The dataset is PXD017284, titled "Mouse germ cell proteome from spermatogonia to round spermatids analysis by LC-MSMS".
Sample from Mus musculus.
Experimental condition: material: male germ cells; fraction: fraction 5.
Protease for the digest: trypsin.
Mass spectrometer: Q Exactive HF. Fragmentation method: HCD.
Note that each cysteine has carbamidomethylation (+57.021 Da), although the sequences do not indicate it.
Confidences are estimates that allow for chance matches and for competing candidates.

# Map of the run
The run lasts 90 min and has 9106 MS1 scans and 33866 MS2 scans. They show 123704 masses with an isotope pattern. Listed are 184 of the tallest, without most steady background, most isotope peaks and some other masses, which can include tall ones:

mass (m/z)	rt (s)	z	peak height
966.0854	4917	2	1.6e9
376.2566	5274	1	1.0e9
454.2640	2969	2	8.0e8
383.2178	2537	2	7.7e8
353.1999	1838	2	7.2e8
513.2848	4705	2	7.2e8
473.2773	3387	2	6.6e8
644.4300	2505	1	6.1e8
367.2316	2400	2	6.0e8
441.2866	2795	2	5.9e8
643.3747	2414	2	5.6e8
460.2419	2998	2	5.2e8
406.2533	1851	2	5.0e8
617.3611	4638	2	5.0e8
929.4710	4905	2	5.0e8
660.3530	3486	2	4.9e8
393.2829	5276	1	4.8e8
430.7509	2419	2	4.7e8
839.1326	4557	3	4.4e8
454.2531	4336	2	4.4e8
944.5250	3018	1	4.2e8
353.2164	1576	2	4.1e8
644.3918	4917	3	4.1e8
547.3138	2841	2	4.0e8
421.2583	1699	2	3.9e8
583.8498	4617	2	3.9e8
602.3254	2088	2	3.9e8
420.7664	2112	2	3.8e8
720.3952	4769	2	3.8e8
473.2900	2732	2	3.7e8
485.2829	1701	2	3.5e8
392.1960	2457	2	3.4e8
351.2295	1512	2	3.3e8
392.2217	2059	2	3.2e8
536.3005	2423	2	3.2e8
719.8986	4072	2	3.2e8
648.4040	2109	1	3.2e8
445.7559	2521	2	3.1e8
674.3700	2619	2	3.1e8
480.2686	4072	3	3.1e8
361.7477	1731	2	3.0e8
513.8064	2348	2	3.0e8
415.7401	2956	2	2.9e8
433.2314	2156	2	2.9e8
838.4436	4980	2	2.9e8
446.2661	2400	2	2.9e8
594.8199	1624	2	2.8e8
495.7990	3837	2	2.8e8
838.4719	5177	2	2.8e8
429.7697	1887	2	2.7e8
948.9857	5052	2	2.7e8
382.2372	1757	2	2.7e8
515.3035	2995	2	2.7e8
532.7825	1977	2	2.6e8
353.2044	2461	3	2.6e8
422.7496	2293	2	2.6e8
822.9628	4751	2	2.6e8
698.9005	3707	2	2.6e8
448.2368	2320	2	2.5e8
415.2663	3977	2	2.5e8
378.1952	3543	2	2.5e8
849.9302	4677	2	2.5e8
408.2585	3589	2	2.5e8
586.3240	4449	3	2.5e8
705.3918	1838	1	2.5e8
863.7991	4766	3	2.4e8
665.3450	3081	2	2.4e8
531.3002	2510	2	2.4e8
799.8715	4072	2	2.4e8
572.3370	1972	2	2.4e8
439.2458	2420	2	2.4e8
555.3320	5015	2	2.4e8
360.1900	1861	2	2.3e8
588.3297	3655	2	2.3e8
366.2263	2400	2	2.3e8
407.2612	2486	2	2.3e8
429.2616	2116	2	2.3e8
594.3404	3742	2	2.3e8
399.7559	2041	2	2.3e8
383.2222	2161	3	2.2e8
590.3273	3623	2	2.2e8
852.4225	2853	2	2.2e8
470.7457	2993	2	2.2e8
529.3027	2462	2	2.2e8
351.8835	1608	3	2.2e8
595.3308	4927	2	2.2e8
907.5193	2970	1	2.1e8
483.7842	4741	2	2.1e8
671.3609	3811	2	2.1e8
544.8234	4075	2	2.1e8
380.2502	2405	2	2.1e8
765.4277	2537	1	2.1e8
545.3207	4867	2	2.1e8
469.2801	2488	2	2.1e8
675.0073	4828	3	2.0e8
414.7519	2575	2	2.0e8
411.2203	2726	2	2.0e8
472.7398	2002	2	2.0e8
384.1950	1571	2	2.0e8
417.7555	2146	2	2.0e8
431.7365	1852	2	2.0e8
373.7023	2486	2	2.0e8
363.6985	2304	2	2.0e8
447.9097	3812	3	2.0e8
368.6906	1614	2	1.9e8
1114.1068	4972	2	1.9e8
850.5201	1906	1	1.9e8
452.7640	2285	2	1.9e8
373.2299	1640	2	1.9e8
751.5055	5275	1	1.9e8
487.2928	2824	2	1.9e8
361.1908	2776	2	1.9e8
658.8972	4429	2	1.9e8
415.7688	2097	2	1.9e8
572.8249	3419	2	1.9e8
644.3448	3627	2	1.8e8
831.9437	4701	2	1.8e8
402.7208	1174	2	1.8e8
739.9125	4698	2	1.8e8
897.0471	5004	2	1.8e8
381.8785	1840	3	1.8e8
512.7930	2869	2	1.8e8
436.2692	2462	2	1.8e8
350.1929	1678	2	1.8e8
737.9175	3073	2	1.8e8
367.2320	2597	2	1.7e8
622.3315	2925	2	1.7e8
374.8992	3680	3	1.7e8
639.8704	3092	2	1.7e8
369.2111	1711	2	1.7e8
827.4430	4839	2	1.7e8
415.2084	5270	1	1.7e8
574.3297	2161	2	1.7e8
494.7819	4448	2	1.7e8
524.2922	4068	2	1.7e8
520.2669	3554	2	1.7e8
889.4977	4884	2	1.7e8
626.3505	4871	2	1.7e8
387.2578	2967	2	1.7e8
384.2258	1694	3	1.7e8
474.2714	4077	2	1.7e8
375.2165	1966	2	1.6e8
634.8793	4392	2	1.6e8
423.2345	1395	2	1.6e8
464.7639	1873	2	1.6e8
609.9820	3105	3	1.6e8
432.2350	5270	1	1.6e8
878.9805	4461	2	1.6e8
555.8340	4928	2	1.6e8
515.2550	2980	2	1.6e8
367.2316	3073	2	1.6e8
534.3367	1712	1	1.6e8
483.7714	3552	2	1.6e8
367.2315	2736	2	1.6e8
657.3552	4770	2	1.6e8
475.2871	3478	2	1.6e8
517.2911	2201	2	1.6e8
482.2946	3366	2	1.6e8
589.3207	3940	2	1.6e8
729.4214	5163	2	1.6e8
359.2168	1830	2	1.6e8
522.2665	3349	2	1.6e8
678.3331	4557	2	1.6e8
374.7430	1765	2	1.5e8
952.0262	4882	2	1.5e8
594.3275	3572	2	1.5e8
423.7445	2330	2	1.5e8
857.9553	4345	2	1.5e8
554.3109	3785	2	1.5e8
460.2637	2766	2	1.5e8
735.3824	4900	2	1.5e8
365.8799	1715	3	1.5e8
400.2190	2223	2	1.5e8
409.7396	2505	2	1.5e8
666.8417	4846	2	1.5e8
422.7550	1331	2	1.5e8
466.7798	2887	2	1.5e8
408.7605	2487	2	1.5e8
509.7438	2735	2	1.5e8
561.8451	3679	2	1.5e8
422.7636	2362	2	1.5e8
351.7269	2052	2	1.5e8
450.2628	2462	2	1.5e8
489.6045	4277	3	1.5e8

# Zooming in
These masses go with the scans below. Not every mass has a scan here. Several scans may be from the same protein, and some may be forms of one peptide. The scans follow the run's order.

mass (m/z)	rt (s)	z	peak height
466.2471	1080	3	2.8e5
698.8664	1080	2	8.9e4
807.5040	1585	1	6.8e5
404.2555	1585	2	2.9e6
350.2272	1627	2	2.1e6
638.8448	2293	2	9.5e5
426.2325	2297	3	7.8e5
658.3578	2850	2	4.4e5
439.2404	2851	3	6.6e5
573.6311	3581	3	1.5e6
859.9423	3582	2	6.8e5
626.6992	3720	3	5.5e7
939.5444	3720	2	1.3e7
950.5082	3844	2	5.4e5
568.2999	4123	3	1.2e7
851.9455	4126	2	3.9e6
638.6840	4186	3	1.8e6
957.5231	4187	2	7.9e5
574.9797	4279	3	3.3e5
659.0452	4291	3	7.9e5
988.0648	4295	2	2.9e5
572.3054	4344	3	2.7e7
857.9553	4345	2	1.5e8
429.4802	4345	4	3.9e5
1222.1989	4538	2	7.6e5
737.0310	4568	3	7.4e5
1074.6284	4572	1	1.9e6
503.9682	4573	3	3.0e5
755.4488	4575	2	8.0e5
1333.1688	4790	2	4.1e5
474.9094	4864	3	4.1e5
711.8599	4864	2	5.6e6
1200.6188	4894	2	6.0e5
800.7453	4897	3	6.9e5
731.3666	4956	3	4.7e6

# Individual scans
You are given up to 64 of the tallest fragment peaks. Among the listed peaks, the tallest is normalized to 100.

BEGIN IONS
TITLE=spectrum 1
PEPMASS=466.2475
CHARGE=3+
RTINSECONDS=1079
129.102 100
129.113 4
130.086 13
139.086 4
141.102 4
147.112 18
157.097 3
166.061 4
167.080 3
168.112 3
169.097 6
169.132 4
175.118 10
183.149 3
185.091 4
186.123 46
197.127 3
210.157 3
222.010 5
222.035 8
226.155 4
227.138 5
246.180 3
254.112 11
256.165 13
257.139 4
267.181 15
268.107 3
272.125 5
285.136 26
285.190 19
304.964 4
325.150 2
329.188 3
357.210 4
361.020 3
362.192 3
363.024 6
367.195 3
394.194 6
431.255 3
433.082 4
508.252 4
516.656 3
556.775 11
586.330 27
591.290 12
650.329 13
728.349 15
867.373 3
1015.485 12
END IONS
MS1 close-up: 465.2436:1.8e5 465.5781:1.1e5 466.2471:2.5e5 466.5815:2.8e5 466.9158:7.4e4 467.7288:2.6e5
Possible peptides:
* GKVPSSIHCGQVK [99%]
Annotation: 129.102 [y1-H2O], 186.123 [b2], 285.190 [b3], 147.112 [y1], 267.181 [b3-H2O], 728.349 [y6], 130.086 [y1-NH3], 591.290 [y5], 1015.485 [y9], 556.775 [y10++], 254.112 [internal-PSS-H2O], 169.097 [b2-NH3], 272.125 [internal-PSS], 508.252 [y9++], 357.210 [y3-NH3], 431.255 [y4], 246.180 [y2], 168.112 [b2-H2O]

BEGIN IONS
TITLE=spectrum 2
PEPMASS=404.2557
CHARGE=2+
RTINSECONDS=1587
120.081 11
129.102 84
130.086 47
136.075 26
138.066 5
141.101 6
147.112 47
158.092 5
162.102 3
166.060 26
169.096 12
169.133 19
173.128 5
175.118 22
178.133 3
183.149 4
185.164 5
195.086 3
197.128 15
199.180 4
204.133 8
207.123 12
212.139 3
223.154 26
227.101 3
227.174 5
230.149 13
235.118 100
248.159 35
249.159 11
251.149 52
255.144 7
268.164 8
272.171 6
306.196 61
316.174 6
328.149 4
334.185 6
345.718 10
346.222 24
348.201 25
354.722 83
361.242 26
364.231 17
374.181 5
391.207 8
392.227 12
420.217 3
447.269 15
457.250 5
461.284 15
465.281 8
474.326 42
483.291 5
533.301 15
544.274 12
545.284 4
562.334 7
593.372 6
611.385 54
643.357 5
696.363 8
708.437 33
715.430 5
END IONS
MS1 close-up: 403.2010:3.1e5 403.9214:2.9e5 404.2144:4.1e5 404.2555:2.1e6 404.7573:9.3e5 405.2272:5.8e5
Possible peptides:
* VPHLLTK [99%]
Annotation: 235.118 [internal-PH], 129.102 [y1-H2O], 354.722 [y6++], 306.196 [y5++], 611.385 [y5], 251.149 [internal-HL], 147.112 [y1], 130.086 [y1-NH3], 474.326 [y4], 248.159 [y2], 708.437 [y6], 361.242 [y3], 223.154 [internal-HL-CO], 348.201 [internal-PHL], 169.133 [a2], 364.231 [internal-HLL], 461.284 [internal-PHLL], 447.269 [b4], 197.128 [b2], 230.149 [y2-H2O], 207.123 [internal-PH-CO], 345.718 [y6-H2O++], 465.281 [internal-HLLT], 562.334 [internal-PHLLT], 593.372 [y5-H2O], 334.185 [b3], 316.174 [b3-H2O], 227.174 [internal-LL], 199.180 [internal-LL-CO]

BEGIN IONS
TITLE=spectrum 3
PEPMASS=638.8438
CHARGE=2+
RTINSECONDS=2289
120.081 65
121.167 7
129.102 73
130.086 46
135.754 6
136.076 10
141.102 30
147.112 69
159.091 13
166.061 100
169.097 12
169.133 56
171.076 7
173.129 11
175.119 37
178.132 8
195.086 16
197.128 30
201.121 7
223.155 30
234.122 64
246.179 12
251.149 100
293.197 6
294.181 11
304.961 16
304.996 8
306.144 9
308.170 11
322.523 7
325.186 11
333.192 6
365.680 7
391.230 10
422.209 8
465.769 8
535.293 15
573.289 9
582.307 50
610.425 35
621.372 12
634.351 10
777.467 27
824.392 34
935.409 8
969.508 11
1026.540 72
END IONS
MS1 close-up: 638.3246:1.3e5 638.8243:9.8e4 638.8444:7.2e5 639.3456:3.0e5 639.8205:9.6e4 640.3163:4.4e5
Possible peptides:
* IHGSSFLTSTVK [85%]
* anything else [15%]
Annotation: 251.149 [b2], 129.102 [y1-H2O], 1026.540 [y10], 147.112 [y1], 120.081 [imm. F], 582.307 [y11++], 130.086 [y1-NH3], 223.155 [a2], 246.179 [y2], 308.170 [b3]

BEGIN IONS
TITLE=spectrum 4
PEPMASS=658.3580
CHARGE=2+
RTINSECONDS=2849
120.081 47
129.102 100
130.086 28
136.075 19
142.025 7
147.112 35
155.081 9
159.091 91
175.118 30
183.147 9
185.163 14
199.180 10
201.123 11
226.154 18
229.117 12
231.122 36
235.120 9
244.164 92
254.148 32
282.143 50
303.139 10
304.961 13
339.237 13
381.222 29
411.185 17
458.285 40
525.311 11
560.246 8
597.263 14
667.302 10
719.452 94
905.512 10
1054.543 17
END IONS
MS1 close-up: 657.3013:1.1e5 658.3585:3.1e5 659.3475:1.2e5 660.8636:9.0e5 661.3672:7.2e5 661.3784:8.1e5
Possible peptides:
* (pyro)-QAVEWPLKHPK [99%]
Annotation: 129.102 [y1-H2O], 719.452 [y6], 244.164 [y2], 159.091 [imm. W], 282.143 [b3], 147.112 [y1], 254.148 [a3], 381.222 [y3], 130.086 [y1-NH3], 226.154 [y2-H2O], 1054.543 [b9-H2O], 411.185 [b4], 597.263 [b5], 339.237 [internal-PLK], 229.117 [internal-VE], 201.123 [internal-VE-CO], 155.081 [a2], 235.120 [internal-HP]

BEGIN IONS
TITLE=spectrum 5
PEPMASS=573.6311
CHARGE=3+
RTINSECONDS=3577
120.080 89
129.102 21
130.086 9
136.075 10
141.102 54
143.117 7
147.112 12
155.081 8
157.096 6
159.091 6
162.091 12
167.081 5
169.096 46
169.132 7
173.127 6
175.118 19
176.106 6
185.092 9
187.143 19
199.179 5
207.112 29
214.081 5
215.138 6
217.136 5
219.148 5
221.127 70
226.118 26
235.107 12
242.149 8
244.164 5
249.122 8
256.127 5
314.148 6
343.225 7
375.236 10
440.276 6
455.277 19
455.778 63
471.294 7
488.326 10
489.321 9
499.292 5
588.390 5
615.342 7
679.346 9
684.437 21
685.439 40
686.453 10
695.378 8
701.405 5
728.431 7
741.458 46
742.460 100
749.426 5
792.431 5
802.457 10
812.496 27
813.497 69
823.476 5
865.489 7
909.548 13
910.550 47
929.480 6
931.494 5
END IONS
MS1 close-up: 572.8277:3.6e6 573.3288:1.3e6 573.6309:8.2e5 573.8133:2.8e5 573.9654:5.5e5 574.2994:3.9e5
Possible peptides:
* TFQNSLVHLGLNTM(ox)K [90%]
Annotation: 120.080 [imm. F], 221.127 [a2], 129.102 [y1-H2O], 147.112 [y1], 130.086 [y1-NH3], 679.346 [y6], 249.122 [b2], 865.489 [y8-CH4SO], 615.342 [y6-CH4SO], 728.431 [y7-CH4SO], 929.480 [y8], 792.431 [y7]

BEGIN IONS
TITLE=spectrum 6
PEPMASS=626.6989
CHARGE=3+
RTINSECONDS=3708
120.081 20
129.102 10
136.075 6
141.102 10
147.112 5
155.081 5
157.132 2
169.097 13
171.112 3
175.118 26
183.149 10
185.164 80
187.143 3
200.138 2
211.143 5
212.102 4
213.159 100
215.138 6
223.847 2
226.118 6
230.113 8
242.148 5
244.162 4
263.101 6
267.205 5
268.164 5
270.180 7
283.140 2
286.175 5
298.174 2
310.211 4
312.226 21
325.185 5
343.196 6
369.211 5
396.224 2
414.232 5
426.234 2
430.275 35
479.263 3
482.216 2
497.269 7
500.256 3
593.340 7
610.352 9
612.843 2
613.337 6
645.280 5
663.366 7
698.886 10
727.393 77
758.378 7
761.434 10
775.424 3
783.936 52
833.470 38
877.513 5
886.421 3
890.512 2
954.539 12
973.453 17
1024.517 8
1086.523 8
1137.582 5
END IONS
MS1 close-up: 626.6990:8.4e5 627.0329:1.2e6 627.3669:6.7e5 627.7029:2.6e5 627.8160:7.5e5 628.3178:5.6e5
Possible peptides:
* VLVLGATNRPQALDAALR [99%]
Annotation: 213.159 [b2], 185.164 [a2], 727.393 [y14++], 783.936 [y15++], 833.470 [y16++], 430.275 [y4], 175.118 [y1], 312.226 [b3], 954.539 [y9], 698.886 [y13++], 230.113 [internal-GAT], 663.366 [y12++], 270.180 [internal-VLG], 343.196 [internal-LGAT], 226.118 [internal-PQ], 242.148 [internal-LGA], 212.102 [internal-GAT-H2O], 171.112 [internal-LG], 775.424 [y15-NH3++], 612.843 [y11++]

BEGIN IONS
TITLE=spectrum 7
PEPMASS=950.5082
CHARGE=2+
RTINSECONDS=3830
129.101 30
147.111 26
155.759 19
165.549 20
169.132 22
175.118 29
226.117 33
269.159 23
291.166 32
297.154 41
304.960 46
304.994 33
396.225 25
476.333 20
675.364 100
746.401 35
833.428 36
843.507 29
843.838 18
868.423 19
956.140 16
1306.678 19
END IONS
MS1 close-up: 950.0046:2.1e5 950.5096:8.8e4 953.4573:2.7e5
Possible peptides:
* GPAAVAGTAASLVSAPSSISGK at M+1 [90%]
Annotation: 675.364 [y7], 297.154 [b4], 833.428 [y9], 746.401 [y8], 226.117 [b3], 291.166 [y3], 129.101 [y1-H2O], 147.111 [y1], 396.225 [b5], 269.159 [a4]

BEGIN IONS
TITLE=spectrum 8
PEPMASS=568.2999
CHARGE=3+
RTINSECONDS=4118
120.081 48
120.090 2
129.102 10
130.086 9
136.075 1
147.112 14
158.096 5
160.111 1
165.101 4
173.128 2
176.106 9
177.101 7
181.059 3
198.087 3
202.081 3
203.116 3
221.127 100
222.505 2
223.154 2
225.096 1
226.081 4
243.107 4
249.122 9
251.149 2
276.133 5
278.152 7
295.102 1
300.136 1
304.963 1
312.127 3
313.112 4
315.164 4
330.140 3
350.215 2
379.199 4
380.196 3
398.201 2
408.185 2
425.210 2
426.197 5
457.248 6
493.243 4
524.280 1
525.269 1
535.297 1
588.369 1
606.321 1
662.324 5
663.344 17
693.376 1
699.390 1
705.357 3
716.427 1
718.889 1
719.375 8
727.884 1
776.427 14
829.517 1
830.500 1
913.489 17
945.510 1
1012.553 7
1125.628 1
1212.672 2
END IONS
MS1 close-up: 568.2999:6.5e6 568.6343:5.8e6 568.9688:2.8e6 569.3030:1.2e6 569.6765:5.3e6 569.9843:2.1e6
Against scan 5, the neutral mass is about 15.99 Da lighter. The peaks in common include that scan's b2 and y1. Moved by the same mass: that scan's y6 to 663.344, y7 to 776.427, y8 to 913.489.
Possible peptides:
* TFQNSLVHLGLNTMK [99%]
Annotation: 221.127 [a2], 120.081 [imm. F], 663.344 [y6], 913.489 [y8], 147.112 [y1], 776.427 [y7], 129.102 [y1-H2O], 249.122 [b2], 130.086 [y1-NH3], 719.375 [y13-NH3++], 1012.553 [y9], 278.152 [y2], 457.248 [y8++], 276.133 [internal-FQ], 243.107 [internal-QN], 493.243 [y4], 315.164 [internal-NSL], 379.199 [y3], 202.081 [internal-NS], 330.140 [internal-QNS], 312.127 [internal-QNS-H2O], 223.154 [internal-HL-CO], 1212.672 [y11], 350.215 [internal-LVH], 251.149 [internal-HL], 718.889 [y13-H2O++], 606.321 [y5], 727.884 [y13++], 1125.628 [y10]

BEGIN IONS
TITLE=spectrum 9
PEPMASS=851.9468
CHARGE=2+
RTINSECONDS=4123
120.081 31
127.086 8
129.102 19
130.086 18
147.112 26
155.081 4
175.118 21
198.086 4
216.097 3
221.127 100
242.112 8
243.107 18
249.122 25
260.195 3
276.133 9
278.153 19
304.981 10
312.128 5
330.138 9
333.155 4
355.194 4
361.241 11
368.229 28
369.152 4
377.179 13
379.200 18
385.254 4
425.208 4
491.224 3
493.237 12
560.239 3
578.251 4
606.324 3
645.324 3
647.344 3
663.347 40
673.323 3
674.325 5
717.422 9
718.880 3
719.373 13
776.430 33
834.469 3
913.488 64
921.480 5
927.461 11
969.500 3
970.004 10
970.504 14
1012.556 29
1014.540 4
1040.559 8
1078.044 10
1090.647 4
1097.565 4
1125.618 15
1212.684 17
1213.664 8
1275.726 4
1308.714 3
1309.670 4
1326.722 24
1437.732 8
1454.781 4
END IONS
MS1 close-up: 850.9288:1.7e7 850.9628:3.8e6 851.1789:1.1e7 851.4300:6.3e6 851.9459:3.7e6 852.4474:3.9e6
Same neutral mass as scan 8, at another charge and at about the same time. Recurring here: that scan's y3, y4, y5, y6, y7, y8, y9 and y11.
Possible peptides:
* TFQNSLVHLGLNTMK [99%]
Annotation: 221.127 [a2], 913.488 [y8], 663.347 [y6], 776.430 [y7], 120.081 [imm. F], 1012.556 [y9], 147.112 [y1], 249.122 [b2], 1326.722 [y12], 129.102 [y1-H2O], 278.153 [y2], 130.086 [y1-NH3], 379.200 [y3], 243.107 [internal-QN], 1212.684 [y11], 719.373 [y13-NH3++], 377.179 [b3], 493.237 [y4], 927.461 [b8], 276.133 [internal-FQ], 330.138 [internal-QNS], 1437.732 [y13-NH3], 1040.559 [b9], 312.128 [internal-QNS-H2O], 1097.565 [b10], 578.251 [b5], 1309.670 [y12-NH3], 198.086 [internal-NT-H2O], 1454.781 [y13], 216.097 [internal-NT], 560.239 [b5-H2O], 718.880 [y13-H2O++], 491.224 [b4], 673.323 [b6-H2O], 606.324 [y5], 1308.714 [y12-H2O]

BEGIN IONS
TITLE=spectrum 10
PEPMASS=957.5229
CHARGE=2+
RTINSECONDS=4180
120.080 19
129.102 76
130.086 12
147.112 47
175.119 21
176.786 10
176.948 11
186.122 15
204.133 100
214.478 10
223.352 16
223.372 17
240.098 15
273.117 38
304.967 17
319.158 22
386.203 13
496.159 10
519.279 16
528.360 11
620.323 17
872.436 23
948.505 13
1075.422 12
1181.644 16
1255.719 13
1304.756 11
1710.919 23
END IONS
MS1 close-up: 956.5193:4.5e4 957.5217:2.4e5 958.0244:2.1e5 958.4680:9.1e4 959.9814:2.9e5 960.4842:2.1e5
Possible peptides:
* SANICIGRPVLLTSLDGK [99%]
Annotation: 204.133 [y2], 129.102 [y1-H2O], 147.112 [y1], 273.117 [b3], 872.436 [b8], 1710.919 [b16], 319.158 [y3], 620.323 [y6], 519.279 [y5], 1181.644 [b11], 186.122 [y2-H2O], 948.505 [precursor-H2O++], 1255.719 [y12], 386.203 [b4], 130.086 [y1-NH3]

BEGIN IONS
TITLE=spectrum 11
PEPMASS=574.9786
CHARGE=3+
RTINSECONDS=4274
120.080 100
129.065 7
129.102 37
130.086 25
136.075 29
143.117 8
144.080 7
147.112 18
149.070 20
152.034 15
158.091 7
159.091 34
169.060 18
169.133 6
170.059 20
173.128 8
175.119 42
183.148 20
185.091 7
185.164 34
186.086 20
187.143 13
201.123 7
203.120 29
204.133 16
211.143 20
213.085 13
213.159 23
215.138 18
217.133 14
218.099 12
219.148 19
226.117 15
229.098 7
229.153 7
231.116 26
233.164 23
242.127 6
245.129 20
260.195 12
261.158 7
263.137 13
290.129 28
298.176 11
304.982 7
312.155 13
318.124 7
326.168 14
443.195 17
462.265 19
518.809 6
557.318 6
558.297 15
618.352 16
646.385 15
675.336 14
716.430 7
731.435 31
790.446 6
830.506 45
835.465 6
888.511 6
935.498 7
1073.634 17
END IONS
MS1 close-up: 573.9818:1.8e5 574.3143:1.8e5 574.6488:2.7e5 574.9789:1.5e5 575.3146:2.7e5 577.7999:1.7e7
Possible peptides:
* TTLFTQ(deam)AATAGQASLLK [80%]
* anything else [20%]
Annotation: 120.080 [imm. F], 129.102 [y1-H2O], 130.086 [y1-NH3], 147.112 [y1], 675.336 [b6-H2O], 187.143 [y3++], 260.195 [y2], 298.176 [b3-H2O], 185.091 [b2-H2O], 716.430 [y7], 888.511 [y9]

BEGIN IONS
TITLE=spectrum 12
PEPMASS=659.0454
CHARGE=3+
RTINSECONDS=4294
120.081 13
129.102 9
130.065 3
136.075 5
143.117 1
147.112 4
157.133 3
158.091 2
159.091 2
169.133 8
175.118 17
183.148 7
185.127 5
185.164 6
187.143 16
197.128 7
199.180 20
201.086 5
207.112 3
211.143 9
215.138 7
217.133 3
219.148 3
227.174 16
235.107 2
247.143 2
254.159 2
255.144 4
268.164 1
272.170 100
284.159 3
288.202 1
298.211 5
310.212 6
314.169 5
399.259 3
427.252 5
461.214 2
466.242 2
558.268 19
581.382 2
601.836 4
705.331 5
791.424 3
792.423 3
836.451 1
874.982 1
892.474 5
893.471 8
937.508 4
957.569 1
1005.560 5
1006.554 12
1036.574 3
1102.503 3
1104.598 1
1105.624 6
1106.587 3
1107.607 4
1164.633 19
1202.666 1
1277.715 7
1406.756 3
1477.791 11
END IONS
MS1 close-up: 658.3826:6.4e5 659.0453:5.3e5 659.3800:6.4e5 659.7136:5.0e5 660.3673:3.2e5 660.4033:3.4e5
Possible peptides:
* LLAEIGAVTLVSAPRPDPR [90%]
Annotation: 272.170 [y2], 199.180 [a2], 175.118 [y1], 227.174 [b2], 314.169 [internal-LAE], 298.211 [b3], 427.252 [b4], 255.144 [y2-NH3], 399.259 [a4], 254.159 [y2-H2O], 466.242 [y4-H2O], 158.091 [y1-NH3], 874.982 [y17++]

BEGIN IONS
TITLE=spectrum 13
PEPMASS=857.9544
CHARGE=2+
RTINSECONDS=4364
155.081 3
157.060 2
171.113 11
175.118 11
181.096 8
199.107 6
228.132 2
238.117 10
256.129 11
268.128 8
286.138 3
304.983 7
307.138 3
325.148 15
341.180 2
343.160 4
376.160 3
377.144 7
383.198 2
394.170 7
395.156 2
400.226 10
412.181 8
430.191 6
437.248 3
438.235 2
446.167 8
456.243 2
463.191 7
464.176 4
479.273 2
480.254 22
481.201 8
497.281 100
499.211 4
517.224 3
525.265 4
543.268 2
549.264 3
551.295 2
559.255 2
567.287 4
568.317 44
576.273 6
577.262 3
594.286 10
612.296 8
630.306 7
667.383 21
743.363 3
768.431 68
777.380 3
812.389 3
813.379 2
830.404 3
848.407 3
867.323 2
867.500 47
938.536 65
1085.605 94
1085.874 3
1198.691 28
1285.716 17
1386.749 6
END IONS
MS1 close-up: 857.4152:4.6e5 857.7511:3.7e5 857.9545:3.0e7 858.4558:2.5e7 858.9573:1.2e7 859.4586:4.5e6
Possible peptides:
* SSGPTSLFAVTVAPPGAR [99%]
Annotation: 497.281 [y5], 1085.605 [y11], 768.431 [y8], 938.536 [y10], 867.500 [y9], 568.317 [y6], 1198.691 [y12], 480.254 [y5-NH3], 667.383 [y7], 1285.716 [y13], 171.113 [internal-AV], 175.118 [y1], 256.129 [internal-GPT], 238.117 [internal-GPT-H2O], 400.226 [y4], 412.181 [b5-H2O], 612.296 [b7-H2O], 268.128 [internal-PTS-H2O], 181.096 [internal-PT-H2O], 630.306 [b7], 199.107 [internal-PT], 430.191 [b5], 499.211 [b6-H2O], 343.160 [internal-SGPT], 155.081 [internal-GP], 830.404 [b9-H2O], 286.138 [internal-PTS], 517.224 [b6], 848.407 [b9], 777.380 [b8], 383.198 [y4-NH3], 551.295 [y6-NH3], 157.060 [b2-H2O]

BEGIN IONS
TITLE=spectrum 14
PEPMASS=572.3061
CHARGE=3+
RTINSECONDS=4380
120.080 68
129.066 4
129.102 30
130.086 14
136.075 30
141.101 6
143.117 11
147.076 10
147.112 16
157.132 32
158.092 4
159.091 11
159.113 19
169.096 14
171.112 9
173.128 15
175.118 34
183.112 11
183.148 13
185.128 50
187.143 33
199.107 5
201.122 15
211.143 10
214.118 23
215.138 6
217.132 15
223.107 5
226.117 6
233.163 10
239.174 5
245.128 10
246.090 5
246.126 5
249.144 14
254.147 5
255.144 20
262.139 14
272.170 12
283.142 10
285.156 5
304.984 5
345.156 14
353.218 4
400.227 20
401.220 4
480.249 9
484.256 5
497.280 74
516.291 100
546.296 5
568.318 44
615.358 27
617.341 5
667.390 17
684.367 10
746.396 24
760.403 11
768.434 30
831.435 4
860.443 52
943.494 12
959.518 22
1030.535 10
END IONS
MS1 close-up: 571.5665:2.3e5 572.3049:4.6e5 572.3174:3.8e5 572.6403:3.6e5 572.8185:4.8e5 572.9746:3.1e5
Same neutral mass as scan 13, in a different charge state and at about the same time. Recurring here: scan 13's y1, y4, y5, y6, y7 and y8.
Possible peptides:
* SSGPTSLFAVTVAPPGAR [90%]
Annotation: 497.280 [y5], 120.080 [imm. F], 568.318 [y6], 175.118 [y1], 768.434 [y8], 400.227 [y4], 667.390 [y7], 249.144 [y5++], 147.076 [a2], 480.249 [y5-NH3], 226.117 [internal-PGA], 158.092 [y1-NH3]

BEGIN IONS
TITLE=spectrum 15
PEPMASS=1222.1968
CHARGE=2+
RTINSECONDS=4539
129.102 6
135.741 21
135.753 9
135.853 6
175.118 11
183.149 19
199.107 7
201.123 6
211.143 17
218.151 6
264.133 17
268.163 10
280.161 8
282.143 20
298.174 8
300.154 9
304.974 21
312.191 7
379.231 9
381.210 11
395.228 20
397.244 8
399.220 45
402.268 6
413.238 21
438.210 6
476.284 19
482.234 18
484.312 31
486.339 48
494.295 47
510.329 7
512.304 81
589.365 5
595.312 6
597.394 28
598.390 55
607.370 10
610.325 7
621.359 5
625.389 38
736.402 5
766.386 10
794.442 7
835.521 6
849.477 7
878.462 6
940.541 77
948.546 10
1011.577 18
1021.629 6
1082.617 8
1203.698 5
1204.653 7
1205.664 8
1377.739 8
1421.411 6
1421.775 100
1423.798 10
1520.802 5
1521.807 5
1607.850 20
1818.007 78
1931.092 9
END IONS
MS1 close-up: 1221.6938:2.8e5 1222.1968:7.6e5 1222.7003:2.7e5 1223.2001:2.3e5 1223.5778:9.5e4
Possible peptides:
* LPTTVLPISVPNQAAPSSAPVAIAK at M+1 [99%]
Annotation: 1421.775 [y15], 512.304 [b5], 1818.007 [y19], 940.541 [y10], 598.390 [y6], 494.295 [b5-H2O], 399.220 [internal-PTTV], 625.389 [b6], 484.312 [y5-NH3], 597.394 [a6], 413.238 [b4], 282.143 [internal-PTT-H2O], 395.228 [b4-H2O], 1607.850 [y17], 183.149 [a2], 482.234 [internal-PNQAA], 1011.577 [y11], 211.143 [b2], 268.163 [internal-APV], 1931.092 [y20], 300.154 [internal-PTT], 298.174 [internal-PIS], 397.244 [internal-PISV], 1082.617 [y12], 199.107 [internal-PT], 312.191 [b3], 1021.629 [b10], 201.123 [y2-NH3], 402.268 [y4], 835.521 [b8], 218.151 [y2], 129.102 [y1-H2O]

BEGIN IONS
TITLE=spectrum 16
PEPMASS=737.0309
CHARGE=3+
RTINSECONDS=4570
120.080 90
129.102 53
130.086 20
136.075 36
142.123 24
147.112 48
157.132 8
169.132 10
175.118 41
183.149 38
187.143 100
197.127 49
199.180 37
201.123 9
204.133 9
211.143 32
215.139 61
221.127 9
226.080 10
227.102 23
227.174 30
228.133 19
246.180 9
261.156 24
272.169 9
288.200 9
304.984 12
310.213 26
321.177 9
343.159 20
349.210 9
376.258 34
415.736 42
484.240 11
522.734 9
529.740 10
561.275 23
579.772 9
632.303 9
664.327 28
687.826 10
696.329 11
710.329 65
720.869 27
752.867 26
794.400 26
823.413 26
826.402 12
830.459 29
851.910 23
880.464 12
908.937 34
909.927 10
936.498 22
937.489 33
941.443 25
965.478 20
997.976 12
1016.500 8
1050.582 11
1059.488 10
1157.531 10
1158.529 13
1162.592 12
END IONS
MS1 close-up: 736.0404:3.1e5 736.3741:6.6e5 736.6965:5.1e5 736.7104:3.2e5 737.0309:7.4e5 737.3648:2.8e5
Possible peptides:
* ITLNDFLQGM(ox)NDIRPSAMR at M+1 [80%]
* ITLN(deam)DFLQGM(ox)NDIRPSAMR [10%]
Either deamidation, or the instrument picked a heavier isotope.
Annotation (top candidate): 187.143 [a2], 120.080 [imm. F], 215.139 [b2], 197.127 [b2-H2O], 415.736 [y7++], 175.118 [y1], 830.459 [y7], 664.327 [y12-CH4SO++], 720.869 [y13-CH4SO++], 752.867 [y13++], 310.213 [b3-H2O], 794.400 [y14-CH4SO++], 561.275 [y5], 343.159 [internal-LND], 826.402 [y14++], 696.329 [y12++], 687.826 [y12-NH3++], 632.303 [y11++]

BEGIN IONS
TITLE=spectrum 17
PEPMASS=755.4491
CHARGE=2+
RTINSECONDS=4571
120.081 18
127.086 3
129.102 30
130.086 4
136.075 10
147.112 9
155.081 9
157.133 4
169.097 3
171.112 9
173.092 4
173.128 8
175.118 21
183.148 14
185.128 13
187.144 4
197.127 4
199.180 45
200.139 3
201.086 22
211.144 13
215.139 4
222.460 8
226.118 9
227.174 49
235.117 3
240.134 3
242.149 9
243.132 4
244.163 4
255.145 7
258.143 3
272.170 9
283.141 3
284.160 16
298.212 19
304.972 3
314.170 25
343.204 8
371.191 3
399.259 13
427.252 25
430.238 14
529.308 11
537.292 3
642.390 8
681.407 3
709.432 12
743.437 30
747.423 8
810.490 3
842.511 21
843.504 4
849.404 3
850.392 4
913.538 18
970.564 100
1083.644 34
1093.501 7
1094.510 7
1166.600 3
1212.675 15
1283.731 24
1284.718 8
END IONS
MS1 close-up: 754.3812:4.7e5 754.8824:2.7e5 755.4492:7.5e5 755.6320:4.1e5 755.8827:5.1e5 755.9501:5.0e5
Relative to scan 12, the neutral mass is about 465.23 Da lighter. The peaks in common include that scan's b2, b3, b4, y1 and y2.
Possible peptides:
* LLAEIGAVTLVSAPR [99%]
Annotation: 970.564 [y10], 227.174 [b2], 199.180 [a2], 1083.644 [y11], 743.437 [y7], 314.170 [internal-LAE], 427.252 [b4], 1283.731 [y13], 201.086 [internal-AE], 842.511 [y8], 175.118 [y1], 298.212 [b3], 913.538 [y9], 1212.675 [y12], 430.238 [y4], 399.259 [a4], 185.128 [internal-LA], 529.308 [y5], 171.112 [internal-IG], 272.170 [y2], 242.149 [internal-IGA], 642.390 [y6], 343.204 [y3], 255.145 [y2-NH3], 215.139 [internal-TL], 187.144 [internal-TL-CO], 173.092 [internal-AE-CO], 197.127 [internal-TL-H2O], 243.132 [internal-EI], 157.133 [internal-LA-CO], 169.097 [internal-AP], 371.191 [internal-AEIG], 258.143 [internal-VSA], 240.134 [internal-VSA-H2O]

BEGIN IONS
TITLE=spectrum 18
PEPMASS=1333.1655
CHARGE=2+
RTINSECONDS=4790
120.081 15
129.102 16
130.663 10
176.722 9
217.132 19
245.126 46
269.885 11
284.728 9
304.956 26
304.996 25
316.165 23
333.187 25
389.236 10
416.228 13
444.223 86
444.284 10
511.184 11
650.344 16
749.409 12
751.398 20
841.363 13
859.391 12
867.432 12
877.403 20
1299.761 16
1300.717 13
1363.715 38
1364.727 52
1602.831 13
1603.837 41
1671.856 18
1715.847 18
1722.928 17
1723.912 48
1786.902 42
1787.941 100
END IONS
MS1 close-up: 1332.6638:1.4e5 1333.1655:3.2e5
Possible peptides:
* SGTSTPFAQPSPAAPGM(ox)LVVTNFLEK at M+2 [55%]
* SGTSTPFAQPSPAAP(ox)GMLVVTNFLEK at M+2 [5%]
* anything else [40%]
The site of the modification is ambiguous.
Annotation (top candidate): 1364.727 [y12 iso1], 1786.902 [y17], 1603.837 [y15 iso1], 1363.715 [y12], 751.398 [y6], 877.403 [b9], 1671.856 [y16-H2O], 1722.928 [y17-CH4SO], 129.102 [y1-H2O], 650.344 [y5], 120.081 [imm. F], 1602.831 [y15], 859.391 [b9-H2O], 389.236 [y3]

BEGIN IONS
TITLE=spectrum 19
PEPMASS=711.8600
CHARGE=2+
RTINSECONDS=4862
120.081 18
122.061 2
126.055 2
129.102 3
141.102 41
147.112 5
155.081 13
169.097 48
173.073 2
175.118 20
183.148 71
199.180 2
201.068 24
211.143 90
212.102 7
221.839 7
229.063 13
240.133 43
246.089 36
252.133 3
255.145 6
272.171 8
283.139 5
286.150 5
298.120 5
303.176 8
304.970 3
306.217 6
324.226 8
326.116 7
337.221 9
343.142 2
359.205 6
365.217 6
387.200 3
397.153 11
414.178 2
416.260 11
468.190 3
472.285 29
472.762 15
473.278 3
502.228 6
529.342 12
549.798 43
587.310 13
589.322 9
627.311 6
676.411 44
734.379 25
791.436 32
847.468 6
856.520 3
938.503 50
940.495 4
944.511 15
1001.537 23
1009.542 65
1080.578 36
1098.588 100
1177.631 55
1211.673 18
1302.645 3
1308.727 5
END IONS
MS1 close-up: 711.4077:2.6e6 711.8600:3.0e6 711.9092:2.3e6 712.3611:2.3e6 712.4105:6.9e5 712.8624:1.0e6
Possible peptides:
* MNPAAFDFLLQR [99%]
Annotation: 1009.542 [y8], 1177.631 [y10], 938.503 [y7], 676.411 [y5], 240.133 [internal-PAA], 246.089 [b2], 1080.578 [y9], 791.436 [y6], 175.118 [y1], 120.081 [imm. F], 229.063 [b2-NH3], 529.342 [y4], 416.260 [y3], 397.153 [b4-NH3], 589.322 [y10++], 303.176 [y2], 326.116 [b3-NH3], 502.228 [internal-PAAFD], 286.150 [y2-NH3], 283.139 [internal-NPA], 468.190 [b5-NH3], 387.200 [internal-PAAF], 343.142 [b3], 414.178 [b4]

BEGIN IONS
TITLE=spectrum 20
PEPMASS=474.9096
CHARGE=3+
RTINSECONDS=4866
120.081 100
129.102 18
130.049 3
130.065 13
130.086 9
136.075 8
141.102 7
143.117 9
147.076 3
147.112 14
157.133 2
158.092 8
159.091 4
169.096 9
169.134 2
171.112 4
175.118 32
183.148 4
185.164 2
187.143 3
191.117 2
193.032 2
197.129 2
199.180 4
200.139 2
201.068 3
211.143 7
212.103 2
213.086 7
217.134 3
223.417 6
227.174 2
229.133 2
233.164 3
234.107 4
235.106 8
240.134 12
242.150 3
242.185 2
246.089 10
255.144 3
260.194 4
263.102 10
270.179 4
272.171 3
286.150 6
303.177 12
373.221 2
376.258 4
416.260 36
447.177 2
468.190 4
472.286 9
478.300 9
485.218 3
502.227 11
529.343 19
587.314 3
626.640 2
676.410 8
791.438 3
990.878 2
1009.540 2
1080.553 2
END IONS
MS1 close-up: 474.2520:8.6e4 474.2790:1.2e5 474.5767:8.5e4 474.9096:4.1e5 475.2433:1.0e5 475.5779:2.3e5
Same neutral mass as scan 19, in a different charge state and at about the same time. Shared peaks include scan 19's b2, y1, y2, y3, y4, y5, y6 and y8.
Possible peptides:
* MNPAAFDFLLQR [99%]
Annotation: 120.081 [imm. F], 416.260 [y3], 175.118 [y1], 529.343 [y4], 240.134 [internal-PAA], 303.177 [y2], 502.227 [internal-PAAFD], 246.089 [b2], 263.102 [internal-FD], 169.096 [internal-PA], 676.410 [y5], 158.092 [y1-NH3], 235.106 [internal-FD-CO], 141.102 [internal-PA-CO], 286.150 [y2-NH3], 468.190 [b5-NH3], 199.180 [internal-LL-CO], 791.438 [y6], 242.150 [internal-LQ], 485.218 [b5], 227.174 [internal-LL], 1009.540 [y8], 212.103 [internal-NP]

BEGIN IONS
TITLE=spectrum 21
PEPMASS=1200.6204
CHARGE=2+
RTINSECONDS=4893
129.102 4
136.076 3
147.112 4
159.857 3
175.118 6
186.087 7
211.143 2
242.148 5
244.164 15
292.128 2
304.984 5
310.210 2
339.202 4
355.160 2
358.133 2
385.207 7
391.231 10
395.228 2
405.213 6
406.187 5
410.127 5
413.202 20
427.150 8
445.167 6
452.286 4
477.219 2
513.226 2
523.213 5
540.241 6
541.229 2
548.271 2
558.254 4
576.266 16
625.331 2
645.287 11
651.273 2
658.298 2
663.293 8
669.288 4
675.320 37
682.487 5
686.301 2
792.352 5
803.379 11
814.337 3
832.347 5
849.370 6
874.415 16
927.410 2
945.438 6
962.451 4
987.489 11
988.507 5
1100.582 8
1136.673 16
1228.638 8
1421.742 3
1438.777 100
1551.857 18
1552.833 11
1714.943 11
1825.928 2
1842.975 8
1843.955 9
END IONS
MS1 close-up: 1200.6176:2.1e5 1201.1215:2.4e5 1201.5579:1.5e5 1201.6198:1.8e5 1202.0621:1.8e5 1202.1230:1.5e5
Possible peptides:
* NADGSIQYLPIQLLAQPTAACR [90%]
Annotation: 1438.777 [y13], 675.320 [y6], 1551.857 [y14], 874.415 [y8], 803.379 [y7], 987.489 [y9], 427.150 [b5-H2O], 1100.582 [y10], 1228.638 [y11], 1842.975 [y16], 186.087 [b2], 540.241 [b6-H2O], 849.370 [b8], 445.167 [b5], 405.213 [internal-IQY], 175.118 [y1], 832.347 [b8-NH3], 406.187 [y3], 242.148 [internal-IQ], 669.288 [b7-NH3], 452.286 [internal-LPIQ], 962.451 [b9], 558.254 [b6], 339.202 [internal-PIQ], 136.076 [imm. Y], 1421.742 [y13-NH3], 541.229 [b6-NH3], 211.143 [internal-LP], 292.128 [internal-QY], 686.301 [b7], 358.133 [b4], 658.298 [y6-NH3], 477.219 [y4]

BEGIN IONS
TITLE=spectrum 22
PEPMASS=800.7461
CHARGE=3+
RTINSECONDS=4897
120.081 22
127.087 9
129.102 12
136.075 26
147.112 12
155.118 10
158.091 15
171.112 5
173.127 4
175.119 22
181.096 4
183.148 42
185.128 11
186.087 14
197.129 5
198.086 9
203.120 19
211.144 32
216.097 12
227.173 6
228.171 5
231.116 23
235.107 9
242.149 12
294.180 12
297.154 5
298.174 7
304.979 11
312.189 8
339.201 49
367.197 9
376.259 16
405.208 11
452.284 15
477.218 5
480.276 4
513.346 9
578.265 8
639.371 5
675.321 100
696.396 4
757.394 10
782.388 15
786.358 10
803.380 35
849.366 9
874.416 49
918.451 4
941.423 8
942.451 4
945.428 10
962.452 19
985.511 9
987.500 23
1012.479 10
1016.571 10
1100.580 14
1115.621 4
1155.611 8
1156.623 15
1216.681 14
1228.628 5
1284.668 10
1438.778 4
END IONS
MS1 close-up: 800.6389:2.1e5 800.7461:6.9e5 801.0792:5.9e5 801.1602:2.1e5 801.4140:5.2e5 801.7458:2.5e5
The same neutral mass as scan 21, in a different charge state and at about the same time. The peaks in common include that scan's y4, y6, y7, y8, y9, y10, y11 and y13.
Possible peptides:
* NADGSIQYLPIQLLAQPTAACR [99%]
Annotation: 675.321 [y6], 339.201 [internal-PIQ], 874.416 [y8], 183.148 [internal-LP-CO], 803.380 [y7], 211.144 [internal-LP], 136.075 [imm. Y], 987.500 [y9], 175.119 [y1], 962.452 [b9], 158.091 [a2], 452.284 [internal-LPIQ], 186.087 [b2], 1100.580 [y10], 242.149 [internal-IQ], 405.208 [internal-IQY], 185.128 [internal-LA], 786.358 [y7-NH3], 945.428 [b9-NH3], 849.366 [b8], 578.265 [y5], 227.173 [internal-LL], 477.218 [y4], 297.154 [internal-AQP], 1228.628 [y11], 1438.778 [y13]

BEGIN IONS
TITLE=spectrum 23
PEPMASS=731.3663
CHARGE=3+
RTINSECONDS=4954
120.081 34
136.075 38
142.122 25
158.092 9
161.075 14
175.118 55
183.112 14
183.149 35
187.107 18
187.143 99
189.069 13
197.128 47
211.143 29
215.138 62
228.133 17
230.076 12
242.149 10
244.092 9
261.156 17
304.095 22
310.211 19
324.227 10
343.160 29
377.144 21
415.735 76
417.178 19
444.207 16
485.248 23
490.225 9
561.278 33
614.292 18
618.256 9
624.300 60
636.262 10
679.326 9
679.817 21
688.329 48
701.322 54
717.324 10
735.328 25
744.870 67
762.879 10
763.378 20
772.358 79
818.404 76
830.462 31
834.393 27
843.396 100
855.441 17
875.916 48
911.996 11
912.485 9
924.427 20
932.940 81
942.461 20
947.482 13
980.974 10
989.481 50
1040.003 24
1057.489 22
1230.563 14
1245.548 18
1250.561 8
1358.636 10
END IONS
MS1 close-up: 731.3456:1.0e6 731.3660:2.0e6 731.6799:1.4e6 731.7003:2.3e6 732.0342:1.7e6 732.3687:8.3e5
Possible peptides:
* ITLNDFLQGMNDIRPSAMR [99%]
Annotation: 187.143 [a2], 932.940 [y16++], 415.735 [y7++], 818.404 [y14++], 744.870 [y13++], 215.138 [b2], 624.300 [y11++], 175.118 [y1], 989.481 [y17++], 875.916 [y15++], 688.329 [y12++], 197.128 [b2-H2O], 120.081 [imm. F], 561.278 [y5], 830.462 [y7], 343.160 [internal-LND], 1040.003 [y18++], 679.817 [y12-NH3++], 377.144 [internal-NDF], 924.427 [y16-NH3++], 310.211 [b3-H2O], 228.133 [internal-LN], 444.207 [internal-TLND], 161.075 [internal-GM-CO], 189.069 [internal-GM], 230.076 [internal-ND], 980.974 [y17-NH3++], 1358.636 [y12-NH3], 242.149 [internal-LQ], 158.092 [y1-NH3], 679.326 [y12-H2O++], 490.225 [internal-LNDF]

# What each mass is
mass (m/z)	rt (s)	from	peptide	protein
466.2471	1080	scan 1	GKVPSSIHCGQVK	Pole
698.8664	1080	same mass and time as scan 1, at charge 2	GKVPSSIHCGQVK	Pole
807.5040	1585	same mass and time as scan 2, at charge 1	VPHLLTK	Afg2a
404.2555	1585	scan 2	VPHLLTK	Afg2a
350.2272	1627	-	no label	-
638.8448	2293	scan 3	IHGSSFLTSTVK	Yeats2
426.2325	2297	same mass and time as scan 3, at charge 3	IHGSSFLTSTVK	Yeats2
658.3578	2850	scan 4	(pyro)-QAVEWPLKHPK	Afg2a
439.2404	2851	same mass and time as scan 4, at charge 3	(pyro)-QAVEWPLKHPK	Afg2a
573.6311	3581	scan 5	TFQNSLVHLGLNTM(ox)K	Afg2a
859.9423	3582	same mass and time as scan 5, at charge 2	TFQNSLVHLGLNTM(ox)K	Afg2a
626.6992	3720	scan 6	VLVLGATNRPQALDAALR	Afg2a
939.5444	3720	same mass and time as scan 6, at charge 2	VLVLGATNRPQALDAALR	Afg2a
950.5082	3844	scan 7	GPAAVAGTAASLVSAPSSISGK at M+1	Yeats2
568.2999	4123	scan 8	TFQNSLVHLGLNTMK	Afg2a
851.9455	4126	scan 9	TFQNSLVHLGLNTMK	Afg2a
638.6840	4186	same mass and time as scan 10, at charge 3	SANICIGRPVLLTSLDGK	Afg2a
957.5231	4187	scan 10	SANICIGRPVLLTSLDGK	Afg2a
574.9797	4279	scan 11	TTLFTQ(deam)AATAGQASLLK (uncertain)	Yeats2, if the peptide is right
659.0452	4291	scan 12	LLAEIGAVTLVSAPRPDPR	Tsen34
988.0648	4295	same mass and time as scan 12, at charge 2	LLAEIGAVTLVSAPRPDPR	Tsen34
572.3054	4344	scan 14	SSGPTSLFAVTVAPPGAR	Hnrnpu
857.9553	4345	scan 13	SSGPTSLFAVTVAPPGAR	Hnrnpu
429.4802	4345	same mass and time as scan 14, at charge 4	SSGPTSLFAVTVAPPGAR	Hnrnpu
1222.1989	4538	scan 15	LPTTVLPISVPNQAAPSSAPVAIAK at M+1	Yeats2
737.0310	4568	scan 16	ITLNDFLQGM(ox)NDIRPSAMR at M+1 (uncertain)	Afg2a
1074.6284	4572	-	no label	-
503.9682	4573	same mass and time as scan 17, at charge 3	LLAEIGAVTLVSAPR	Tsen34
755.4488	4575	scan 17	LLAEIGAVTLVSAPR	Tsen34
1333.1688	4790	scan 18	SGTSTPFAQPSPAAPGM(ox)LVVTNFLEK at M+2 (uncertain)	Afg2a, if the peptide is right
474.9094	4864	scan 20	MNPAAFDFLLQR	Pole
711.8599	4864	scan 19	MNPAAFDFLLQR	Pole
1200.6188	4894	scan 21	NADGSIQYLPIQLLAQPTAACR	Myo9b
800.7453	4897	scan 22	NADGSIQYLPIQLLAQPTAACR	Myo9b
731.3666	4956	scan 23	ITLNDFLQGMNDIRPSAMR	Afg2a

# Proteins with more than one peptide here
- Scans 1, 19 and 20: 2 peptides of DNA polymerase epsilon catalytic subunit A (Pole, Q9WVF7). These scans cover residues 562-573 and 1926-1938 of its 2283 residues.
- Scans 2, 4, 5, 6, 8, 9, 10, 16 and 23: 6 peptides of ATPase family gene 2 protein homolog A (Afg2a, Q3UMC0). These scans cover residues 61-93, 493-510, 540-546, 597-615 and 641-651 of its 893 residues. Scan 18 may belong here too.
- Scans 3, 7 and 15: 3 peptides of YEATS domain-containing protein 2 (Yeats2, Q3TUF7). These scans cover residues 539-550, 991-1012 and 1069-1093 of its 1407 residues. Scan 11 may belong here too.
- Scans 12 and 17: 2 peptides of tRNA-splicing endonuclease subunit Sen34 (Tsen34, Q8BMZ5). These scans cover residues 59-77 of its 316 residues.